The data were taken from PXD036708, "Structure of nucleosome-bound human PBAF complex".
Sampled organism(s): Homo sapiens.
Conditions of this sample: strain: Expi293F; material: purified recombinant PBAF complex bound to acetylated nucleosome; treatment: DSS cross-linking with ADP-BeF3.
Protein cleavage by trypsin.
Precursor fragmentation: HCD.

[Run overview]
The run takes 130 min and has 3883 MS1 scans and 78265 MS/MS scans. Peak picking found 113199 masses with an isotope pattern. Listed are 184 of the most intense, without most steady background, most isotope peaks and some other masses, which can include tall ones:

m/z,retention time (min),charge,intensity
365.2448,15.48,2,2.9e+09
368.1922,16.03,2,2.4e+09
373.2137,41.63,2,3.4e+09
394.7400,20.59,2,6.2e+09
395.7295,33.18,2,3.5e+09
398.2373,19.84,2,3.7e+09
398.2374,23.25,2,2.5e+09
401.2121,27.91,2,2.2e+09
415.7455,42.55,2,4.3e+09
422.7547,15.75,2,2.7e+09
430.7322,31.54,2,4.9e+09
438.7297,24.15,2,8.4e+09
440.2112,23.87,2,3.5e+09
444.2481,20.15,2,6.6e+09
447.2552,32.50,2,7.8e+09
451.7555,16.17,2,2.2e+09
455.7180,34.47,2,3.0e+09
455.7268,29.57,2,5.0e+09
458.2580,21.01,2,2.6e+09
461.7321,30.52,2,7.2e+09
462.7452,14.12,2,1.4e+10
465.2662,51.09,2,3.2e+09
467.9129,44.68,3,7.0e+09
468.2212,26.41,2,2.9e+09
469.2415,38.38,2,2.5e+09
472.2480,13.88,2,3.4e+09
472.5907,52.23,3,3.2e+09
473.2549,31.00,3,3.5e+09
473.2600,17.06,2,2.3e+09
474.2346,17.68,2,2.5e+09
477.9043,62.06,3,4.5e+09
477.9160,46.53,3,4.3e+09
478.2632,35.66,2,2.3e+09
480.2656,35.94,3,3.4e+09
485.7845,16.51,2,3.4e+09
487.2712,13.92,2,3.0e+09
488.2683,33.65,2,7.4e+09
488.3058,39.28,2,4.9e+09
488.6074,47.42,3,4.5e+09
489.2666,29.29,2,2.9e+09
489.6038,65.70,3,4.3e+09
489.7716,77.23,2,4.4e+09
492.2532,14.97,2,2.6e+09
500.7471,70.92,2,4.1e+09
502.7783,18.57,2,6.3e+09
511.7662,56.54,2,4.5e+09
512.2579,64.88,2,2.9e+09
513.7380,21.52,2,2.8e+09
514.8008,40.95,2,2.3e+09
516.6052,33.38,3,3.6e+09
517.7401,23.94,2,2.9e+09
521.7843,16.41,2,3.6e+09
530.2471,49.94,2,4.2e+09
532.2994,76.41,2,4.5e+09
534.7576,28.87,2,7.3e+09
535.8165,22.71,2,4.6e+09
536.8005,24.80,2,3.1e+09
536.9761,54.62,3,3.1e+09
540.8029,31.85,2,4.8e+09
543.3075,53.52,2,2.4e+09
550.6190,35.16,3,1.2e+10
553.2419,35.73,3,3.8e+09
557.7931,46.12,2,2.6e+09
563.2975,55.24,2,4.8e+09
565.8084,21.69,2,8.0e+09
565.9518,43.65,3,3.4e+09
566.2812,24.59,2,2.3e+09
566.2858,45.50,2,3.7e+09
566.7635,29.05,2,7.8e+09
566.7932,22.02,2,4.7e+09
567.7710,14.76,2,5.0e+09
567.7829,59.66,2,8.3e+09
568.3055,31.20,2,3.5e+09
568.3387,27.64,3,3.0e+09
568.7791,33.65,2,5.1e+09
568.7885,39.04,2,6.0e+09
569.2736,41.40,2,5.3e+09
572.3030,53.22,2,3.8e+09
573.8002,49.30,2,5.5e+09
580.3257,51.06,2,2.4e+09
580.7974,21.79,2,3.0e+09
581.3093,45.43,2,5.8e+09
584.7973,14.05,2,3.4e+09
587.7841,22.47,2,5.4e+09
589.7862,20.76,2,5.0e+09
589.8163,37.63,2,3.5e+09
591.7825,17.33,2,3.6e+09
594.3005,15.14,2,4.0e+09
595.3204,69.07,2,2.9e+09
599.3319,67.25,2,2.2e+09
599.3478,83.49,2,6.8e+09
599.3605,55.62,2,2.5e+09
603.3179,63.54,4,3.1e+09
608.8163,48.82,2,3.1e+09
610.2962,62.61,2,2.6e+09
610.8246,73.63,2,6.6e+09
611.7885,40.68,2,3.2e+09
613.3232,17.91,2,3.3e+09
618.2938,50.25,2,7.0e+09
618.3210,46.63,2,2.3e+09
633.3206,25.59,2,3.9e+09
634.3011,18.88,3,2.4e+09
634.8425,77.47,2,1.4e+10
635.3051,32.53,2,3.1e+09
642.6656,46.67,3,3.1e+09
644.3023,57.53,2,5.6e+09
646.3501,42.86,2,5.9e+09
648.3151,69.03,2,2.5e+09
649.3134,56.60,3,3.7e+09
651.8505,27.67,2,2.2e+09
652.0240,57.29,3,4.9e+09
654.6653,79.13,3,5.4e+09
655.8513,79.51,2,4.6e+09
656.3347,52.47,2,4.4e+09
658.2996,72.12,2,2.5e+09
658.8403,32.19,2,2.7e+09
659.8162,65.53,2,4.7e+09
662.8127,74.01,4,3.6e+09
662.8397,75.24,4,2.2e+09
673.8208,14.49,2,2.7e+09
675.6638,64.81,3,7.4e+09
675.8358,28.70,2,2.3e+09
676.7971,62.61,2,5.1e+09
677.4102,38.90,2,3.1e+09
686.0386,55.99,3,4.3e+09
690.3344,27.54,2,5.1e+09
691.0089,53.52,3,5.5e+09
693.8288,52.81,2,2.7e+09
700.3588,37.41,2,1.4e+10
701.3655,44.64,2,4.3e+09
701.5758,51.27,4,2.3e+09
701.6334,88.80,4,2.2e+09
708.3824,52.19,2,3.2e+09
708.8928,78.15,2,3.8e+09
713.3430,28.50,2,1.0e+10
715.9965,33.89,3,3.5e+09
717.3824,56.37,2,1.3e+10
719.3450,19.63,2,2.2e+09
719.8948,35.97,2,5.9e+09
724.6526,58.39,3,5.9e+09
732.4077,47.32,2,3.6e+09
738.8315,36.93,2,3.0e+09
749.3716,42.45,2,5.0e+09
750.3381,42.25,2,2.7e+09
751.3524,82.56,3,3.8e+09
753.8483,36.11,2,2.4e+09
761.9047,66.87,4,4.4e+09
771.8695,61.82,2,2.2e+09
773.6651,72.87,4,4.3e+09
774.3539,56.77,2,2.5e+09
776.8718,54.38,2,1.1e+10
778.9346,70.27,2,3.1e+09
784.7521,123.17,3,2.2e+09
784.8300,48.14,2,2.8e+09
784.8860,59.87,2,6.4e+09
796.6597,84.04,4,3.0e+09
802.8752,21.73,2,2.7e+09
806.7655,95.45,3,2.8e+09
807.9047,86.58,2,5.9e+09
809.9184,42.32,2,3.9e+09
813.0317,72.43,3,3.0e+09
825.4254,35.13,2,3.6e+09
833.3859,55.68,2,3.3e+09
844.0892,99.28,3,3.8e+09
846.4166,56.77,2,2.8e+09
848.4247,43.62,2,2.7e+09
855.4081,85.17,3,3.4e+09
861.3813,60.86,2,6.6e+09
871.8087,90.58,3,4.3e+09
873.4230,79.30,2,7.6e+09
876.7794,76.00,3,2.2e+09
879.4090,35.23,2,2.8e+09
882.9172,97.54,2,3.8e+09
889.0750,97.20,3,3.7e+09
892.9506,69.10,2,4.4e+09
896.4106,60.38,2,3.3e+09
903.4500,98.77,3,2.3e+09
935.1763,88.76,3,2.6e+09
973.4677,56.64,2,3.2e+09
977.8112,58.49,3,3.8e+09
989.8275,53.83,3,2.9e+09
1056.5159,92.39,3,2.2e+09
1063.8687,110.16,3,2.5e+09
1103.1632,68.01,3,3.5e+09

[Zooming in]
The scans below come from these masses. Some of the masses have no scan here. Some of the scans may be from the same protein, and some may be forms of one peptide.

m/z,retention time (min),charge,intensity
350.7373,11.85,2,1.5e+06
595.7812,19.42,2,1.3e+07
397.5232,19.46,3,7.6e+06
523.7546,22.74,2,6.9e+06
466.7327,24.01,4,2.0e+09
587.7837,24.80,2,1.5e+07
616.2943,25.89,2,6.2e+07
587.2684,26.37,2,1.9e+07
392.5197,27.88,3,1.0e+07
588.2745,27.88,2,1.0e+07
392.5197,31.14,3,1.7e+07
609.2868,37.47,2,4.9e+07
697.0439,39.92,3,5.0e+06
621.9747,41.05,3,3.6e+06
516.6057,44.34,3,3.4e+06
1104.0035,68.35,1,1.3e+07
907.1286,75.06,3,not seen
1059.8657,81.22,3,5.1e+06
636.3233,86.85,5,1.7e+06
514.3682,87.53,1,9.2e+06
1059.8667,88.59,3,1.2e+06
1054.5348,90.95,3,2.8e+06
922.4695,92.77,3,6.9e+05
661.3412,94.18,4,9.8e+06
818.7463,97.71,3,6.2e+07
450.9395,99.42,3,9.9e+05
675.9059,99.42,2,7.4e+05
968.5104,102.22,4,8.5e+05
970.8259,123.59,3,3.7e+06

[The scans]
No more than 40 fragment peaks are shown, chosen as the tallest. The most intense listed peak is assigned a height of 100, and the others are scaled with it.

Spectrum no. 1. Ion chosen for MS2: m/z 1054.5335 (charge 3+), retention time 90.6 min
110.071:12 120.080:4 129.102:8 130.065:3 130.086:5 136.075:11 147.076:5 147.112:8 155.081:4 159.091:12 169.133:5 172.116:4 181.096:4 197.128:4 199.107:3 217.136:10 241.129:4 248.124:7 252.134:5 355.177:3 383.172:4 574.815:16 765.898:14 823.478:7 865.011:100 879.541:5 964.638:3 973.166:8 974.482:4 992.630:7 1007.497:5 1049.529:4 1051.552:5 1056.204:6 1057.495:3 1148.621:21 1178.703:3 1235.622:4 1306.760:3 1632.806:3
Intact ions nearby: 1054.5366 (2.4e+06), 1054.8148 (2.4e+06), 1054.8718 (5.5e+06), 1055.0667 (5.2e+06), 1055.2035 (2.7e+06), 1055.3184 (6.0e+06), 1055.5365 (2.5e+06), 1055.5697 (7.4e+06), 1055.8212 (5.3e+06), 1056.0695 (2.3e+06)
Rank 1: MIPTVAANIHPSGSGPTPPGMPPMPGNILGPR
ID confidence: low
From: SWI/SNF complex subunit SMARCC1 (SMARCC1, Q92922), if the peptide is right
Fragment matches:
1148.621	y11
574.815	y11^2
110.071	immonium H
217.136	a2
973.166	y30^3
823.478	y8
1007.497	b21^2
252.134	internal PPG
383.172	internal PPGM

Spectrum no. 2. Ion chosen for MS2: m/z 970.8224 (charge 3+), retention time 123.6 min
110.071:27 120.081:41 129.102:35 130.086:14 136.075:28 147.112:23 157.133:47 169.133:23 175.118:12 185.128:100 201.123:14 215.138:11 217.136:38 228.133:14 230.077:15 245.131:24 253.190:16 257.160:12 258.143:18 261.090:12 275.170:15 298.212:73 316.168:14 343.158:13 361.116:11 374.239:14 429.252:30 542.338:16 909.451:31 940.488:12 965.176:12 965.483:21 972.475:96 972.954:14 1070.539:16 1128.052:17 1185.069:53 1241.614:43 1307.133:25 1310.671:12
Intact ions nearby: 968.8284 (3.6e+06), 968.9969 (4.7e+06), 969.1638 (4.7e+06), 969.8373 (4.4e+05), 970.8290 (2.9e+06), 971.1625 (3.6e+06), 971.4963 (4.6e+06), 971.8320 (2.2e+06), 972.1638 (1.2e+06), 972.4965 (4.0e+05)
Rank 1: LALMLNDMELVEDIFTSC(+57.02)KDVVVQK
ID confidence: high
From: 26S proteasome non-ATPase regulatory subunit 2 (PSMD2, Q13200)
Fragment matches:
185.128	b2
298.212	b3
1185.069	y20^2
157.133	a2
1241.614	y21^2
120.081	immonium F
217.136	internal LM-28
129.102	y1-18
909.451	y23^3
429.252	b4
1307.133	y22^2
245.131	internal LM
147.112	y1
258.143	y2-17
1128.052	y19^2
542.338	b5
1070.539	y18^2
230.077	internal ND
275.170	y2
130.086	y1-17
316.168	internal ALM
228.133	internal LN
374.239	y3
343.158	internal LND
1310.671	y11
940.488	y16^2
261.090	internal ME
257.160	y2-18
361.116	internal NDM

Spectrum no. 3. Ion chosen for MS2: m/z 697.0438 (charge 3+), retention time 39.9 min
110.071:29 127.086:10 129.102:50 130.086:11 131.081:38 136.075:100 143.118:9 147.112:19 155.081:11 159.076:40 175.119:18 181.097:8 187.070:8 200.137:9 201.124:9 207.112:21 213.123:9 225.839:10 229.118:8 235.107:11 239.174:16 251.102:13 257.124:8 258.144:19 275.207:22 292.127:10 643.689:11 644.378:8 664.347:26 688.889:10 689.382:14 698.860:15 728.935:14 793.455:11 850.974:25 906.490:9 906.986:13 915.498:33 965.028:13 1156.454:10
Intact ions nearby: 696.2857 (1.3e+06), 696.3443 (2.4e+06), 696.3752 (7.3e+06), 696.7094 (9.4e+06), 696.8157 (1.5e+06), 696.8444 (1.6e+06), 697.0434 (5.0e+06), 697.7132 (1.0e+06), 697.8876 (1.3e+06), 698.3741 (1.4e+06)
Rank 1: no reliable match

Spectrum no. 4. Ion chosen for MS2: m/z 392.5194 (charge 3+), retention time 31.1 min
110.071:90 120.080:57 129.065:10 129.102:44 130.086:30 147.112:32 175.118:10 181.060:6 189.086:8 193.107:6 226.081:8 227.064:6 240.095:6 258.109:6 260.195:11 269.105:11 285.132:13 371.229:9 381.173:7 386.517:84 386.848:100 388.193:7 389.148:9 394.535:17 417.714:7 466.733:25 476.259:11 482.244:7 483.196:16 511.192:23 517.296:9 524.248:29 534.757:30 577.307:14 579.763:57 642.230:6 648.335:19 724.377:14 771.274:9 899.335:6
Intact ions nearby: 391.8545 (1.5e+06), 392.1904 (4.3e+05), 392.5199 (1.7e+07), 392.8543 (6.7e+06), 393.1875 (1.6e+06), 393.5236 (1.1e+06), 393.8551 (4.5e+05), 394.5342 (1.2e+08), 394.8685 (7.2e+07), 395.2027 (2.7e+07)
Rank 1: QN(+0.98)FHMEQLK
ID confidence: very high
From: SWI/SNF complex subunit SMARCC1 (SMARCC1, Q92922)
Fragment matches:
386.848	precursor-17^3
110.071	immonium H
386.517	precursor-18^3
120.080	immonium F
129.102	y1-18
147.112	y1
130.086	y1-17
524.248	y8^2
466.733	y7^2
511.192	b4-17
648.335	y5
285.132	internal FH
260.195	y2
269.105	internal HM
771.274	b6-17
517.296	y4
389.148	internal MEQ
371.229	y3-17
226.081	b2-18
227.064	b2-17
642.230	b5-17
240.095	internal EQ-18
899.335	b7-17
258.109	internal EQ

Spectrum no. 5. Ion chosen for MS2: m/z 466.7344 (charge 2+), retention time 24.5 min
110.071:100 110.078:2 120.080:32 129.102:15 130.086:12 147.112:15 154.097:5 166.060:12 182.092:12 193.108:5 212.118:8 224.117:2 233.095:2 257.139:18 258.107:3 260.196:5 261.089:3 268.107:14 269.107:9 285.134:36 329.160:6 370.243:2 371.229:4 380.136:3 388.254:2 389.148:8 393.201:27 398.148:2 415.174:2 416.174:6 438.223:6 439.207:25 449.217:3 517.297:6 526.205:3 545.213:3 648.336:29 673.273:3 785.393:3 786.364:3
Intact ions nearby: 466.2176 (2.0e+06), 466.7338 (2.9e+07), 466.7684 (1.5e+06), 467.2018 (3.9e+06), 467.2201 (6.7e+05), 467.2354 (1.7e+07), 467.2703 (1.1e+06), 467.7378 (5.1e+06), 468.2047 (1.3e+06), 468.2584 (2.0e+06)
Compared with scan 4, this peptide measures about 243.08 Da lighter. Recurring here: scan 4's y1, y2, y4 and y5.
Rank 1: FHMEQLK
ID confidence: very high
From: SWI/SNF complex subunit SMARCC1 (SMARCC1, Q92922) (or a close relative)
Fragment matches:
110.071	immonium H
285.134	b2
120.080	immonium F
648.336	y5
393.201	y6^2
257.139	a2
129.102	y1-18
147.112	y1
130.086	y1-17
269.107	internal HM
389.148	internal MEQ
416.174	b3
517.297	y4
260.196	y2
371.229	y3-17
380.136	internal HME-18
526.205	internal HMEQ
261.089	internal ME
786.364	b6
673.273	b5
258.107	internal EQ
545.213	b4
785.393	y6
233.095	internal ME-28
398.148	internal HME
370.243	y3-18
388.254	y3

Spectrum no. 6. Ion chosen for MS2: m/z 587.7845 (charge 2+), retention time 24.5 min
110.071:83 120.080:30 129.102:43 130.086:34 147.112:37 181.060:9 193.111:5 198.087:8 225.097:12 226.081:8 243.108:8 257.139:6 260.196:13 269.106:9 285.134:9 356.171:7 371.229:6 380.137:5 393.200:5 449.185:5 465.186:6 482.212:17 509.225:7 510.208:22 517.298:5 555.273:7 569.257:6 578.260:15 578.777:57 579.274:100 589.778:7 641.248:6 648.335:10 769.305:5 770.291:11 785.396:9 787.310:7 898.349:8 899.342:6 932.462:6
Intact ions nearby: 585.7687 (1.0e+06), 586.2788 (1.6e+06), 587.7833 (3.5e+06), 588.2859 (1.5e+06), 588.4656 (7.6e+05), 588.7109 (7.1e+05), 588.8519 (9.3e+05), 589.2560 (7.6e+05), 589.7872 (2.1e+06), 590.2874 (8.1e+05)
Relative to scan 4, this peptide measures about 0.98 Da lighter. The peaks in common include scan 4's y1, y2, y4 and y5.
Rank 1: QNFHMEQLK
ID confidence: very high
From: SWI/SNF complex subunit SMARCC1 (SMARCC1, Q92922)
Fragment matches:
579.274	precursor-17^2
110.071	immonium H
578.777	precursor-18^2
129.102	y1-18
147.112	y1
130.086	y1-17
120.080	immonium F
510.208	b4-17
260.196	y2
225.097	b2-18
770.291	b6-17
648.335	y5
269.106	internal HM
785.396	y6
285.134	internal FH
898.349	b7-17
243.108	b2
226.081	b2-17
787.310	b6
509.225	b4-18
932.462	y7
641.248	b5-17
257.139	internal FH-28
371.229	y3-17
517.298	y4
393.200	y6^2
769.305	b6-18
449.185	b7-18^2

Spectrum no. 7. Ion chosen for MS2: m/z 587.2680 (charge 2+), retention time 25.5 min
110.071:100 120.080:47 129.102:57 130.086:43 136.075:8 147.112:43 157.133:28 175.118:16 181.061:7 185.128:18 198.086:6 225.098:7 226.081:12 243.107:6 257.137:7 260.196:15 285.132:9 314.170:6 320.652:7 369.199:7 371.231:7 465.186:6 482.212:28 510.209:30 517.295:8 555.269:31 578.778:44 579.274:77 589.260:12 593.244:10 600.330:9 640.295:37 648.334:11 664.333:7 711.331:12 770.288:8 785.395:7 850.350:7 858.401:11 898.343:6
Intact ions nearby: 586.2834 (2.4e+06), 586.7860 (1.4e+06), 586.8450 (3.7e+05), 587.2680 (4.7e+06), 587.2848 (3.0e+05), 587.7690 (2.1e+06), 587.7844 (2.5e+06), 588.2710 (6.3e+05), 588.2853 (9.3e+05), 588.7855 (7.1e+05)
Compared with scan 6, this peptide measures about 1.03 Da lighter. Recurring here: scan 6's y1, y2 and y4.
Rank 1: (-17.03)-QNFHM(+15.99)EQLK
ID confidence: very high
From: SWI/SNF complex subunit SMARCC1 (SMARCC1, Q92922)
Fragment matches:
110.071	immonium H
129.102	y1-18
120.080	immonium F
147.112	y1
130.086	y1-17
555.269	precursor-64^2
510.209	b4
482.212	a4
260.196	y2
226.081	b2
593.244	b5-64
600.330	y5-64
517.295	y4
664.333	y5
371.231	y3-17
198.086	a2
Likely co-fragmented peptide: ALEFAPAC(+57.02)HR/2 at m/z 586.28, with y1 175.118, b2 185.128, b3 314.170, y5 640.295, y6 711.331, y7 858.401

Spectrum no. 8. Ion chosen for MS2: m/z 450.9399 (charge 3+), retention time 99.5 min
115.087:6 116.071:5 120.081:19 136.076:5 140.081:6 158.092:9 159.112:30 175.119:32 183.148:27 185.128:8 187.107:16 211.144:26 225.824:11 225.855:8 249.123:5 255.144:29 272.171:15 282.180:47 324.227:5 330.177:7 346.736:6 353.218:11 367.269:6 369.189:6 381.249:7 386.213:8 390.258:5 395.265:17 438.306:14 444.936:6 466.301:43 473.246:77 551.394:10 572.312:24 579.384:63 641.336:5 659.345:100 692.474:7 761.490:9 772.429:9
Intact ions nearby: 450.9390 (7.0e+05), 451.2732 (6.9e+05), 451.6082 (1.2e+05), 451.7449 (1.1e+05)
Rank 1: PLALALISVSNPR
ID confidence: very high
From: 26S proteasome non-ATPase regulatory subunit 2 (PSMD2, Q13200)
Fragment matches:
659.345	y6
473.246	y4
579.384	b6
282.180	b3
466.301	b5
175.119	y1
159.112	internal SV-28
255.144	y2-17
183.148	a2
211.144	b2
572.312	y5
395.265	b4
187.107	internal SV
272.171	y2
438.306	a5
772.429	y7
158.092	y1-17
761.490	b8-18
386.213	y3
185.128	internal LA
330.177	y6^2
692.474	b7
367.269	a4
369.189	y3-17
444.936	precursor-18^3
641.336	y6-18

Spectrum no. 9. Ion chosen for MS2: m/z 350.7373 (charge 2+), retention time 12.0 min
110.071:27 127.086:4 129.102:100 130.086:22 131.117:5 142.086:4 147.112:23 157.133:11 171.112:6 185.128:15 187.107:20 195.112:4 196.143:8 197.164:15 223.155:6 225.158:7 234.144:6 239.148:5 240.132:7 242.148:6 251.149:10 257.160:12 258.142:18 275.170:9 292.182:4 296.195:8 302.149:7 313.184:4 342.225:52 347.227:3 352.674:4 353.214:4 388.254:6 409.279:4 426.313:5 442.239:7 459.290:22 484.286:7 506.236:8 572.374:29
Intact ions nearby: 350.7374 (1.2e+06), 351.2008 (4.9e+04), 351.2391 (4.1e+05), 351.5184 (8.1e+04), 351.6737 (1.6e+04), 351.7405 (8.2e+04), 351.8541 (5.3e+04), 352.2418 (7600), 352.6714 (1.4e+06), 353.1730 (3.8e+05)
Rank 1: KIAAGIK
ID confidence: very high
From: E3 ubiquitin-protein ligase UBR4 (UBR4, Q5T4S7)
Fragment matches:
129.102	y1-18
342.225	precursor-17^2
572.374	y6
147.112	y1
459.290	y5
130.086	y1-17
296.195	b3-17
225.158	b2-17
388.254	y4
242.148	internal AGI
313.184	internal IAAG

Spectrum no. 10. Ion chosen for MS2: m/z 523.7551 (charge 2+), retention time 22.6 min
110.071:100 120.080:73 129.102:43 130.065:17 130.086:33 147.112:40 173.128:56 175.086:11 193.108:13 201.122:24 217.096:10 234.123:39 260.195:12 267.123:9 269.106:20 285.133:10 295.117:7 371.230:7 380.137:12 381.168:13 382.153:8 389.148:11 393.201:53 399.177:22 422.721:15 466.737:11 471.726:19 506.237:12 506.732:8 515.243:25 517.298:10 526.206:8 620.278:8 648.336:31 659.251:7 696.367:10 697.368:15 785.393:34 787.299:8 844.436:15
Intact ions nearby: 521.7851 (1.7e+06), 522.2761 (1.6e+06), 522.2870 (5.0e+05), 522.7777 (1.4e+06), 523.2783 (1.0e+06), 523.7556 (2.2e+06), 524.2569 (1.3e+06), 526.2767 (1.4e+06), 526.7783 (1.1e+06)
Compared with scan 5, this peptide measures about 114.04 Da heavier. The peaks in common include that scan's y1, y2, y4, y5, y6 and y6^2. Moved by the same mass: scan 5's b2 to 399.177 (b3 here), b4 to 659.251 (b5 here).
Rank 1: NFHMEQLK
ID confidence: very high
From: SWI/SNF complex subunit SMARCC1 (SMARCC1, Q92922)
Fragment matches:
110.071	immonium H
120.080	immonium F
393.201	y6^2
129.102	y1-18
147.112	y1
234.123	a2
785.393	y6
130.086	y1-17
648.336	y5
515.243	precursor-17^2
399.177	b3
269.106	internal HM
381.168	b3-18
260.195	y2
389.148	internal MEQ
466.737	y7^2
285.133	internal FH
517.298	y4
526.206	internal HMEQ
382.153	b3-17
659.251	b5
371.230	y3-17

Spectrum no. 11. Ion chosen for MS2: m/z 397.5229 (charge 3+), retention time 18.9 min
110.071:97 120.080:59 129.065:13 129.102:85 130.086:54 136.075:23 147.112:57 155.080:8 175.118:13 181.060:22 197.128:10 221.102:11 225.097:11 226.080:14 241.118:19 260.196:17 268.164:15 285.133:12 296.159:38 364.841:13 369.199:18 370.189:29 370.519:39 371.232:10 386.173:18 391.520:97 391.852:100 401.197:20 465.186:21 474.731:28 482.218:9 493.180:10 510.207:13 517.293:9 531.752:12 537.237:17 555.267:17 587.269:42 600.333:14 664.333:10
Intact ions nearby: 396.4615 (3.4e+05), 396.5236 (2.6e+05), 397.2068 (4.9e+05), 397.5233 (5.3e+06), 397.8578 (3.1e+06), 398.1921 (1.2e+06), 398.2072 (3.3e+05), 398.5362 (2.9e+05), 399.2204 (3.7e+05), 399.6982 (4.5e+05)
Relative to scan 6, this peptide measures about 15.99 Da heavier. Shared peaks include that scan's y1, y2 and y4. Shifted by that mass, divided by the ion's charge: that scan's y5 to 664.333, y6^2 to 401.197.
Rank 1: QNFHM(+15.99)EQLK
ID confidence: very high
From: SWI/SNF complex subunit SMARCC1 (SMARCC1, Q92922)
Fragment matches:
391.852	precursor-18^3 iso1
110.071	immonium H
391.520	precursor-18^3
129.102	y1-18
120.080	immonium F
147.112	y1
130.086	y1-17
474.731	y7^2
401.197	y6^2
369.199	y6-64^2
260.196	y2
226.080	b2-17
600.333	y5-64
510.207	b4-17
285.133	internal FH
531.752	y8^2
225.097	b2-18
664.333	y5
517.293	y4

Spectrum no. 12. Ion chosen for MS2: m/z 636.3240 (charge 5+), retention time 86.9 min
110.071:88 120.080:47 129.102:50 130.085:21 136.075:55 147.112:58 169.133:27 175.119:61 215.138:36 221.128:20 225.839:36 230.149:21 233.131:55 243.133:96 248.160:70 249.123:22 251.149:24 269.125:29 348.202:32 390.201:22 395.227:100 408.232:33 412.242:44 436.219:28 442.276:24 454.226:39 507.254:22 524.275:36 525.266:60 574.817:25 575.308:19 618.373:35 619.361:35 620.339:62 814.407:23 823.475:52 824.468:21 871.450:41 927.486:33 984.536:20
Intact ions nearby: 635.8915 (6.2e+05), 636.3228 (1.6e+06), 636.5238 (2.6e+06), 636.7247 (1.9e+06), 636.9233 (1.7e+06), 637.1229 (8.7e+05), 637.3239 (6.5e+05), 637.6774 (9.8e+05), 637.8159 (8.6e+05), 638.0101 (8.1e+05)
Rank 1: M(+15.99)IPTVAANIHPSGSGPTPPGMPPMPGNILGPR
ID confidence: low
Close rivals: MIPTVAANIHPSGSGPTPPGM(+15.99)PPMPGNILGPR, very low
The fragments leave the site open.
From: SWI/SNF complex subunit SMARCC1 (SMARCC1, Q92922), if the peptide is right
Fragment matches for the leading candidate:
395.227	b4-64
110.071	immonium H
175.119	y1
233.131	a2
823.475	y8
412.242	y8^2
524.275	b10-17^2
927.486	b9
348.202	internal IHP
269.125	internal PGN
574.817	y11^2
442.276	y4
814.407	b8

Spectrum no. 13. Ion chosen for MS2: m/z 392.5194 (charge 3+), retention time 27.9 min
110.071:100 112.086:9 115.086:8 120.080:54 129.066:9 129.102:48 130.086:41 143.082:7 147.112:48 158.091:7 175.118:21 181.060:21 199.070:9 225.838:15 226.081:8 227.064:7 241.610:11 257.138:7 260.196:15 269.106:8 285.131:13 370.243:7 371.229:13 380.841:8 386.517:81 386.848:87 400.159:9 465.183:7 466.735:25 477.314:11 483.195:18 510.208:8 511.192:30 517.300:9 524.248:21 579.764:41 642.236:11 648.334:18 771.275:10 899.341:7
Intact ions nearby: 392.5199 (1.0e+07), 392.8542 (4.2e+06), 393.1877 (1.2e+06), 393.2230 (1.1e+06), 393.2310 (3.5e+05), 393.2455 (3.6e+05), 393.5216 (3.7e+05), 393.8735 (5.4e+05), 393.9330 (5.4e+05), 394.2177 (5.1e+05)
The same precursor as scan 4, but 3 min earlier. Shared peaks include that scan's y1, y2, y4, y5, y7^2 and y8^2.
Rank 1: QN(+0.98)FHMEQLK
ID confidence: very high
From: SWI/SNF complex subunit SMARCC1 (SMARCC1, Q92922)
Fragment matches:
110.071	immonium H
386.848	precursor-17^3
386.517	precursor-18^3
120.080	immonium F
129.102	y1-18
147.112	y1
130.086	y1-17
511.192	b4-17
466.735	y7^2
524.248	y8^2
648.334	y5
260.196	y2
285.131	internal FH
371.229	y3-17
642.236	b5-17
771.275	b6-17
517.300	y4
400.159	internal N(+0.98)FH
510.208	b4-18
269.106	internal HM
226.081	b2-18
227.064	b2-17
370.243	y3-18
257.138	internal FH-28

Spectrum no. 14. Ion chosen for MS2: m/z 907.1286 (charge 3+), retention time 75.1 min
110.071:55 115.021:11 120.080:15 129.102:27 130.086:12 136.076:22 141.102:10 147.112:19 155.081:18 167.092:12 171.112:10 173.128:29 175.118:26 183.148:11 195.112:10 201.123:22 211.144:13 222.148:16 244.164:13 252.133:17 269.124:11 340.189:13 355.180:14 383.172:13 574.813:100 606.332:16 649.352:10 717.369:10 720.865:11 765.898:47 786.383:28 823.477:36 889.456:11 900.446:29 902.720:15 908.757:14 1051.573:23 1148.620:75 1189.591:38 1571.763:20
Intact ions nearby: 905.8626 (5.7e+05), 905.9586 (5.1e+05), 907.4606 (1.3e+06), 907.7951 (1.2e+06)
Rank 1: VAANIHPSGSGPTPPGMPPMPGNILGPR
ID confidence: high
From: SWI/SNF complex subunit SMARCC1 (SMARCC1, Q92922)
Fragment matches:
574.813	y11^2
1148.620	y11
110.071	immonium H
765.898	y15^2
1189.591	b13
823.477	y8
786.383	b17^2
175.118	y1
1051.573	y10
1571.763	b17
155.081	internal GP
252.133	internal PPG
606.332	b6
383.172	internal PPGM
720.865	b16^2
269.124	internal PGN
171.112	b2
717.369	y14^2
195.112	internal PP

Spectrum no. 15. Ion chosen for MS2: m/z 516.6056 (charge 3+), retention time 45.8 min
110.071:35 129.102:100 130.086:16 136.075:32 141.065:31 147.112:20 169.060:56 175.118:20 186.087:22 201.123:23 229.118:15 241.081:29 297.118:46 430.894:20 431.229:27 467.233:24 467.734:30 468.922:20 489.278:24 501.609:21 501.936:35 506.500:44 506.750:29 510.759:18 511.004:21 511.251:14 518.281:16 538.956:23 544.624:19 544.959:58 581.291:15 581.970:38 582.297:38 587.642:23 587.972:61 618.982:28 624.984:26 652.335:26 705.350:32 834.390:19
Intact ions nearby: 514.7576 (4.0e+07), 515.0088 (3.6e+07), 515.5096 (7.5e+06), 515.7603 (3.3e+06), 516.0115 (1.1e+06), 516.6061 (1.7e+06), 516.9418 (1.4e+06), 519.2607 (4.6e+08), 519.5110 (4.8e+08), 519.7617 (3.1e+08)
Rank 1: GLSIRSVC(+57.02)WKADR
ID confidence: high
From: Echinoderm microtubule-associated protein-like 6 (EML6, Q6ZMW3)
Fragment matches:
467.734	y7^2
431.229	y10^3 iso1
489.278	y4
430.894	y10^3
175.118	y1
511.251	y8^2

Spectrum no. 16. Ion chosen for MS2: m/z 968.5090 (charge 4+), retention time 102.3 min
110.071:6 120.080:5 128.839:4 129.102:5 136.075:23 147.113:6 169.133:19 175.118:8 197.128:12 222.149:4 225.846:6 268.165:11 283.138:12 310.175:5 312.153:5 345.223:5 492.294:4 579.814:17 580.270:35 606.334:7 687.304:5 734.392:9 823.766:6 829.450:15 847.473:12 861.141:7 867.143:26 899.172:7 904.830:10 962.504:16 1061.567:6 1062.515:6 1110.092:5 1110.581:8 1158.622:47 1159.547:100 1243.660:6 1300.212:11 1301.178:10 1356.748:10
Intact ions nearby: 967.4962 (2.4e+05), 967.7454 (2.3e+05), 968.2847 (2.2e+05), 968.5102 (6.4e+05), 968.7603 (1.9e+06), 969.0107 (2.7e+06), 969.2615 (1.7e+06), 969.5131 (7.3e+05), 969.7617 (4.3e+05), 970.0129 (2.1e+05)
Rank 1: no reliable match

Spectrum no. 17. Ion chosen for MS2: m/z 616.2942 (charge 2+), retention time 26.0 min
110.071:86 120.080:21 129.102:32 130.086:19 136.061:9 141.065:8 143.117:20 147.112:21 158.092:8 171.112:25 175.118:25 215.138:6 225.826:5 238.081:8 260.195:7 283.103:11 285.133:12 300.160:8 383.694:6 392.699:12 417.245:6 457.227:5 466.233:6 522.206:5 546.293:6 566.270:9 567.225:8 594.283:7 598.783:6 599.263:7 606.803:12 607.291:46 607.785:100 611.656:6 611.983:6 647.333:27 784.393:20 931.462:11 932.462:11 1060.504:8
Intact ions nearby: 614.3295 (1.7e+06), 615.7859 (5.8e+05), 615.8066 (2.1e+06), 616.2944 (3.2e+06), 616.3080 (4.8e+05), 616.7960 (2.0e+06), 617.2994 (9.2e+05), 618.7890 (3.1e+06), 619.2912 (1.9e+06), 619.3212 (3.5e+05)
Rank 1: (+57.02)-QNFHMEQLK
ID confidence: very low
From: SWI/SNF complex subunit SMARCC1 (SMARCC1, Q92922), if the peptide is right
Fragment matches:
607.785	precursor-17^2
110.071	immonium H
607.291	precursor-18^2
129.102	y1-18
147.112	y1
120.080	immonium F
130.086	y1-17
285.133	internal FH
283.103	b2-17
932.462	y7
567.225	b4-17
158.092	a1
260.195	y2

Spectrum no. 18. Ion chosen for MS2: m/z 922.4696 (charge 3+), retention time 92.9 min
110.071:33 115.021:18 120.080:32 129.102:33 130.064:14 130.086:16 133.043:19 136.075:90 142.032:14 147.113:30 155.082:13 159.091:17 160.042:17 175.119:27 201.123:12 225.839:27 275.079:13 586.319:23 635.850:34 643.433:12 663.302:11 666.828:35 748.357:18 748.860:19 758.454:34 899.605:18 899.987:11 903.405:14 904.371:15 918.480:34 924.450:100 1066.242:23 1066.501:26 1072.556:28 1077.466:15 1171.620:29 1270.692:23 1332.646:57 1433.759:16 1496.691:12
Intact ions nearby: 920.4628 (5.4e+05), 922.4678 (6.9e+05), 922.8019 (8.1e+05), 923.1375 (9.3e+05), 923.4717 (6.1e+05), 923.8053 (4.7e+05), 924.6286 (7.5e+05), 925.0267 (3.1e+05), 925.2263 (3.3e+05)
Rank 1: RIFLIDC(+57.02)PGVVYPSEDSETDIVLK
ID confidence: high
From: Nucleolar GTP-binding protein 2 (GNL2, Q13823)
Fragment matches:
924.450	y17^2
136.075	immonium Y
1332.646	y12
666.828	y12^2
635.850	b11^2
758.454	b6
918.480	b7
129.102	y1-18
120.080	immonium F
147.113	y1
1171.620	b10
1072.556	b9
1270.692	b11
586.319	b10^2
133.043	immonium C(cam)
748.860	y13^2 iso1
748.357	y13^2
1433.759	b12
130.086	y1-17
155.082	internal PG
643.433	b5

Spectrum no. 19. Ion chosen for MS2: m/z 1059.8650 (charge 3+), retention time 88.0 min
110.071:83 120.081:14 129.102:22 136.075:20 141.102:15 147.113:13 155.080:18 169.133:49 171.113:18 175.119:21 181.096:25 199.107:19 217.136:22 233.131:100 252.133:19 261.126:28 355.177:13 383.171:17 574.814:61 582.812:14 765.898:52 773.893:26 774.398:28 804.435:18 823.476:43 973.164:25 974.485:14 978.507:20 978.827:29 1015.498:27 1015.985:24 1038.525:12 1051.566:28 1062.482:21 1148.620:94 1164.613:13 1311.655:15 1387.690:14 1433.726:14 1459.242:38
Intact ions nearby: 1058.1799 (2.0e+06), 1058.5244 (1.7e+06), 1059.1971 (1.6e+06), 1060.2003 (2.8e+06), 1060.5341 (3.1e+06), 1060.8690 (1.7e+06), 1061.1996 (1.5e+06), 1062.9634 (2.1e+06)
Relative to scan 14, this peptide measures about 458.21 Da heavier. The peaks in common include scan 14's y1, y8, y10, y11, y11^2 and y15^2. Moved by the same mass, divided by the ion's charge: scan 14's b17^2 to 1015.498 (b21^2 here).
Rank 1: M(+15.99)IPTVAANIHPSGSGPTPPGMPPMPGNILGPR
ID confidence: high
From: SWI/SNF complex subunit SMARCC1 (SMARCC1, Q92922)
Fragment matches:
233.131	a2
1148.620	y11
110.071	immonium H
574.814	y11^2
765.898	y15^2
823.476	y8
1459.242	y30^2
1051.566	y10
774.398	b16^2 iso1
261.126	b2
1015.498	b21^2
773.893	b16^2
181.096	internal PT-18
973.164	y30^3
175.119	y1
199.107	internal PT
252.133	internal PPG
171.113	internal VA
155.080	internal GP
383.171	internal PPGM
1433.726	y14

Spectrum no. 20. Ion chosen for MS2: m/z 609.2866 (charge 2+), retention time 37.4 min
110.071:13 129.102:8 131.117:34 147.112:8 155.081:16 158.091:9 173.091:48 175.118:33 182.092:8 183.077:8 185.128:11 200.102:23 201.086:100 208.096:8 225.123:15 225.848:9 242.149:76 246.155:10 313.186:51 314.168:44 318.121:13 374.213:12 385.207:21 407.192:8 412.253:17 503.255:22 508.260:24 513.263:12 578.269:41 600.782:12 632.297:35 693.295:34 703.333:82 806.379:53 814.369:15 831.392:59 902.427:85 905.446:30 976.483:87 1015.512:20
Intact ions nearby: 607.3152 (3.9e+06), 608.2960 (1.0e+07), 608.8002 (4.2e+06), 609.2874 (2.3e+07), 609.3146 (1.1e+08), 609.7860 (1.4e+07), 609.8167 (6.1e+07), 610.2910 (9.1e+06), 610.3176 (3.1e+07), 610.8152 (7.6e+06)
Rank 1: none found

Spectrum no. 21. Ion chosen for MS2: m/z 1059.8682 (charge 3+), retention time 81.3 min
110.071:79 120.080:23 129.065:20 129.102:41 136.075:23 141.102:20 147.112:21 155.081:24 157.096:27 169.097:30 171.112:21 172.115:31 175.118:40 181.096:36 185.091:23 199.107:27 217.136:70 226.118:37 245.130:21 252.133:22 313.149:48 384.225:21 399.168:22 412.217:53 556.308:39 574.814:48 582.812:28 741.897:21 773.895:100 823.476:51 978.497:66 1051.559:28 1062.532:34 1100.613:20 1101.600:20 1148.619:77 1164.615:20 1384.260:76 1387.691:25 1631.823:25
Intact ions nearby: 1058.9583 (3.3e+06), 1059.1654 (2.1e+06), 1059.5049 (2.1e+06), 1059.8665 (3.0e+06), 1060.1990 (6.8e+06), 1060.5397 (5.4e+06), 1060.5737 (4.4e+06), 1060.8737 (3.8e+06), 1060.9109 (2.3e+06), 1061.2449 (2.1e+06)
Same precursor as scan 19, but 7 min earlier. A modification may sit on another residue here, which would move the fragments between the two sites. The peaks in common include scan 19's y1, y8, y10, y11 and y11^2.
Rank 1: MIPTVAANIHPSGSGPTPPGM(+15.99)PPMPGNILGPR
ID confidence: low
From: SWI/SNF complex subunit SMARCC1 (SMARCC1, Q92922), if the peptide is right
Fragment matches:
773.895	y15^2
110.071	immonium H
1148.619	y11
217.136	a2
978.497	y30^3
823.476	y8
574.814	y11^2
175.118	y1
1051.559	y10
1631.823	b17
252.133	internal PPG
399.168	internal PPGM(+15.99)
245.130	b2
741.897	y15-64^2

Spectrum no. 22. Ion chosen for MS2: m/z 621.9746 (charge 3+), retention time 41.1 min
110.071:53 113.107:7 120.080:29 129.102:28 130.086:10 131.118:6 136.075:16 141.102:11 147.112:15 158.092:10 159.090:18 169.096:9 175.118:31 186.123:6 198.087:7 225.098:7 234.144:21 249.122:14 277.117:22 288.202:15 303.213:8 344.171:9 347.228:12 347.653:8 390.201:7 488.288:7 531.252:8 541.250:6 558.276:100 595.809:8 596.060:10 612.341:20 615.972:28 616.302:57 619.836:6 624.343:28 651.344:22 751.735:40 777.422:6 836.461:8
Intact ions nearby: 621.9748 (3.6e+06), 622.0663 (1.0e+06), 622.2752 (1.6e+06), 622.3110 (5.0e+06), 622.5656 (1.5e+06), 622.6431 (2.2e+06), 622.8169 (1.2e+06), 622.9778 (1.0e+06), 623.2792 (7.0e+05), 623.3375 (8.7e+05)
Rank 1: QNFHMEQLK(+57.02)YAELR
ID confidence: very low
From: SWI/SNF complex subunit SMARCC1 (SMARCC1, Q92922), if the peptide is right
Fragment matches:
616.302	precursor-17^3
110.071	immonium H
175.118	y1
120.080	immonium F
615.972	precursor-18^3
651.344	y5
136.075	immonium Y
288.202	y2
158.092	y1-17
836.461	y6
225.098	b2-18

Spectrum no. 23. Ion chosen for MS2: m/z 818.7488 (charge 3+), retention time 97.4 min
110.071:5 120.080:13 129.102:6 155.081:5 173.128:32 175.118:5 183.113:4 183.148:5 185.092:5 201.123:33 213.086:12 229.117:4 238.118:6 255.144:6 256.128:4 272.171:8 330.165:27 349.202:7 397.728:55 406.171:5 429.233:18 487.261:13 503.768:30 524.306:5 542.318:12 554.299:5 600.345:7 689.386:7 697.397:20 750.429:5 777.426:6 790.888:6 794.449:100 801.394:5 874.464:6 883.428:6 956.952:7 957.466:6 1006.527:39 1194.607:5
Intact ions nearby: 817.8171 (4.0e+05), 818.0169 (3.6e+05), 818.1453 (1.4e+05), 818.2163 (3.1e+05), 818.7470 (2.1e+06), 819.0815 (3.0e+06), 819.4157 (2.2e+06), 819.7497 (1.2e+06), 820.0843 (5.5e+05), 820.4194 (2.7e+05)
Rank 1: no peptide assigned

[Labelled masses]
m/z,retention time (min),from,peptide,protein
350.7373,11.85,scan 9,KIAAGIK,UBR4
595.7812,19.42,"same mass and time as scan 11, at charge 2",QNFHM(+15.99)EQLK,SMARCC1
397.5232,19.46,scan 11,QNFHM(+15.99)EQLK,SMARCC1
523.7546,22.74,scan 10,NFHMEQLK,SMARCC1
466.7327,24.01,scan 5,FHMEQLK,SMARCC1 (or a close relative)
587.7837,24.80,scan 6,QNFHMEQLK,SMARCC1
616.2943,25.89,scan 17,(+57.02)-QNFHMEQLK (only a guess),"SMARCC1, if the peptide is right"
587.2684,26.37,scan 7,(-17.03)-QNFHM(+15.99)EQLK,SMARCC1
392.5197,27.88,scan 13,QN(+0.98)FHMEQLK,SMARCC1
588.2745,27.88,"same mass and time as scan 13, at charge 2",QN(+0.98)FHMEQLK,SMARCC1
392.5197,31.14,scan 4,QN(+0.98)FHMEQLK,SMARCC1
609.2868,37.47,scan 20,no label,-
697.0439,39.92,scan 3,no label,-
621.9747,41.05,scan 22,QNFHMEQLK(+57.02)YAELR (only a guess),"SMARCC1, if the peptide is right"
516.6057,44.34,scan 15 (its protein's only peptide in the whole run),GLSIRSVC(+57.02)WKADR,EML6 (rests on one peptide)
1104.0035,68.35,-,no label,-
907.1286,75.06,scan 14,VAANIHPSGSGPTPPGMPPMPGNILGPR,SMARCC1
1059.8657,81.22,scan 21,MIPTVAANIHPSGSGPTPPGM(+15.99)PPMPGNILGPR (uncertain),"SMARCC1, if the peptide is right"
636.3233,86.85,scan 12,M(+15.99)IPTVAANIHPSGSGPTPPGMPPMPGNILGPR (only a guess),"SMARCC1, if the peptide is right"
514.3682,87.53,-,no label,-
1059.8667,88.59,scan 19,M(+15.99)IPTVAANIHPSGSGPTPPGMPPMPGNILGPR,SMARCC1
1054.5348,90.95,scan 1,MIPTVAANIHPSGSGPTPPGMPPMPGNILGPR (uncertain),"SMARCC1, if the peptide is right"
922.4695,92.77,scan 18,RIFLIDC(+57.02)PGVVYPSEDSETDIVLK,GNL2
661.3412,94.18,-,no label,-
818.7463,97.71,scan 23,no label,-
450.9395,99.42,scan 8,PLALALISVSNPR,PSMD2
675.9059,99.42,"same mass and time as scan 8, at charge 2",PLALALISVSNPR,PSMD2
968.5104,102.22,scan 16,no label,-
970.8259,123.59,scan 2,LALMLNDMELVEDIFTSC(+57.02)KDVVVQK,PSMD2

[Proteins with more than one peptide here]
- Scans 2 and 8: 2 peptides of 26S proteasome non-ATPase regulatory subunit 2 (PSMD2, Q13200). These scans cover residues 268-292 and 691-703 of its 908 residues.
- Scans 4, 5, 6, 7, 10, 11, 13, 14 and 19: 5 peptides of SWI/SNF complex subunit SMARCC1 (SMARCC1, Q92922). These scans cover residues 940-948 and 1033-1064 of its 1105 residues. 1 of the peptides could also come from a close relative. Scans 1, 12, 17, 21 and 22 may belong here too.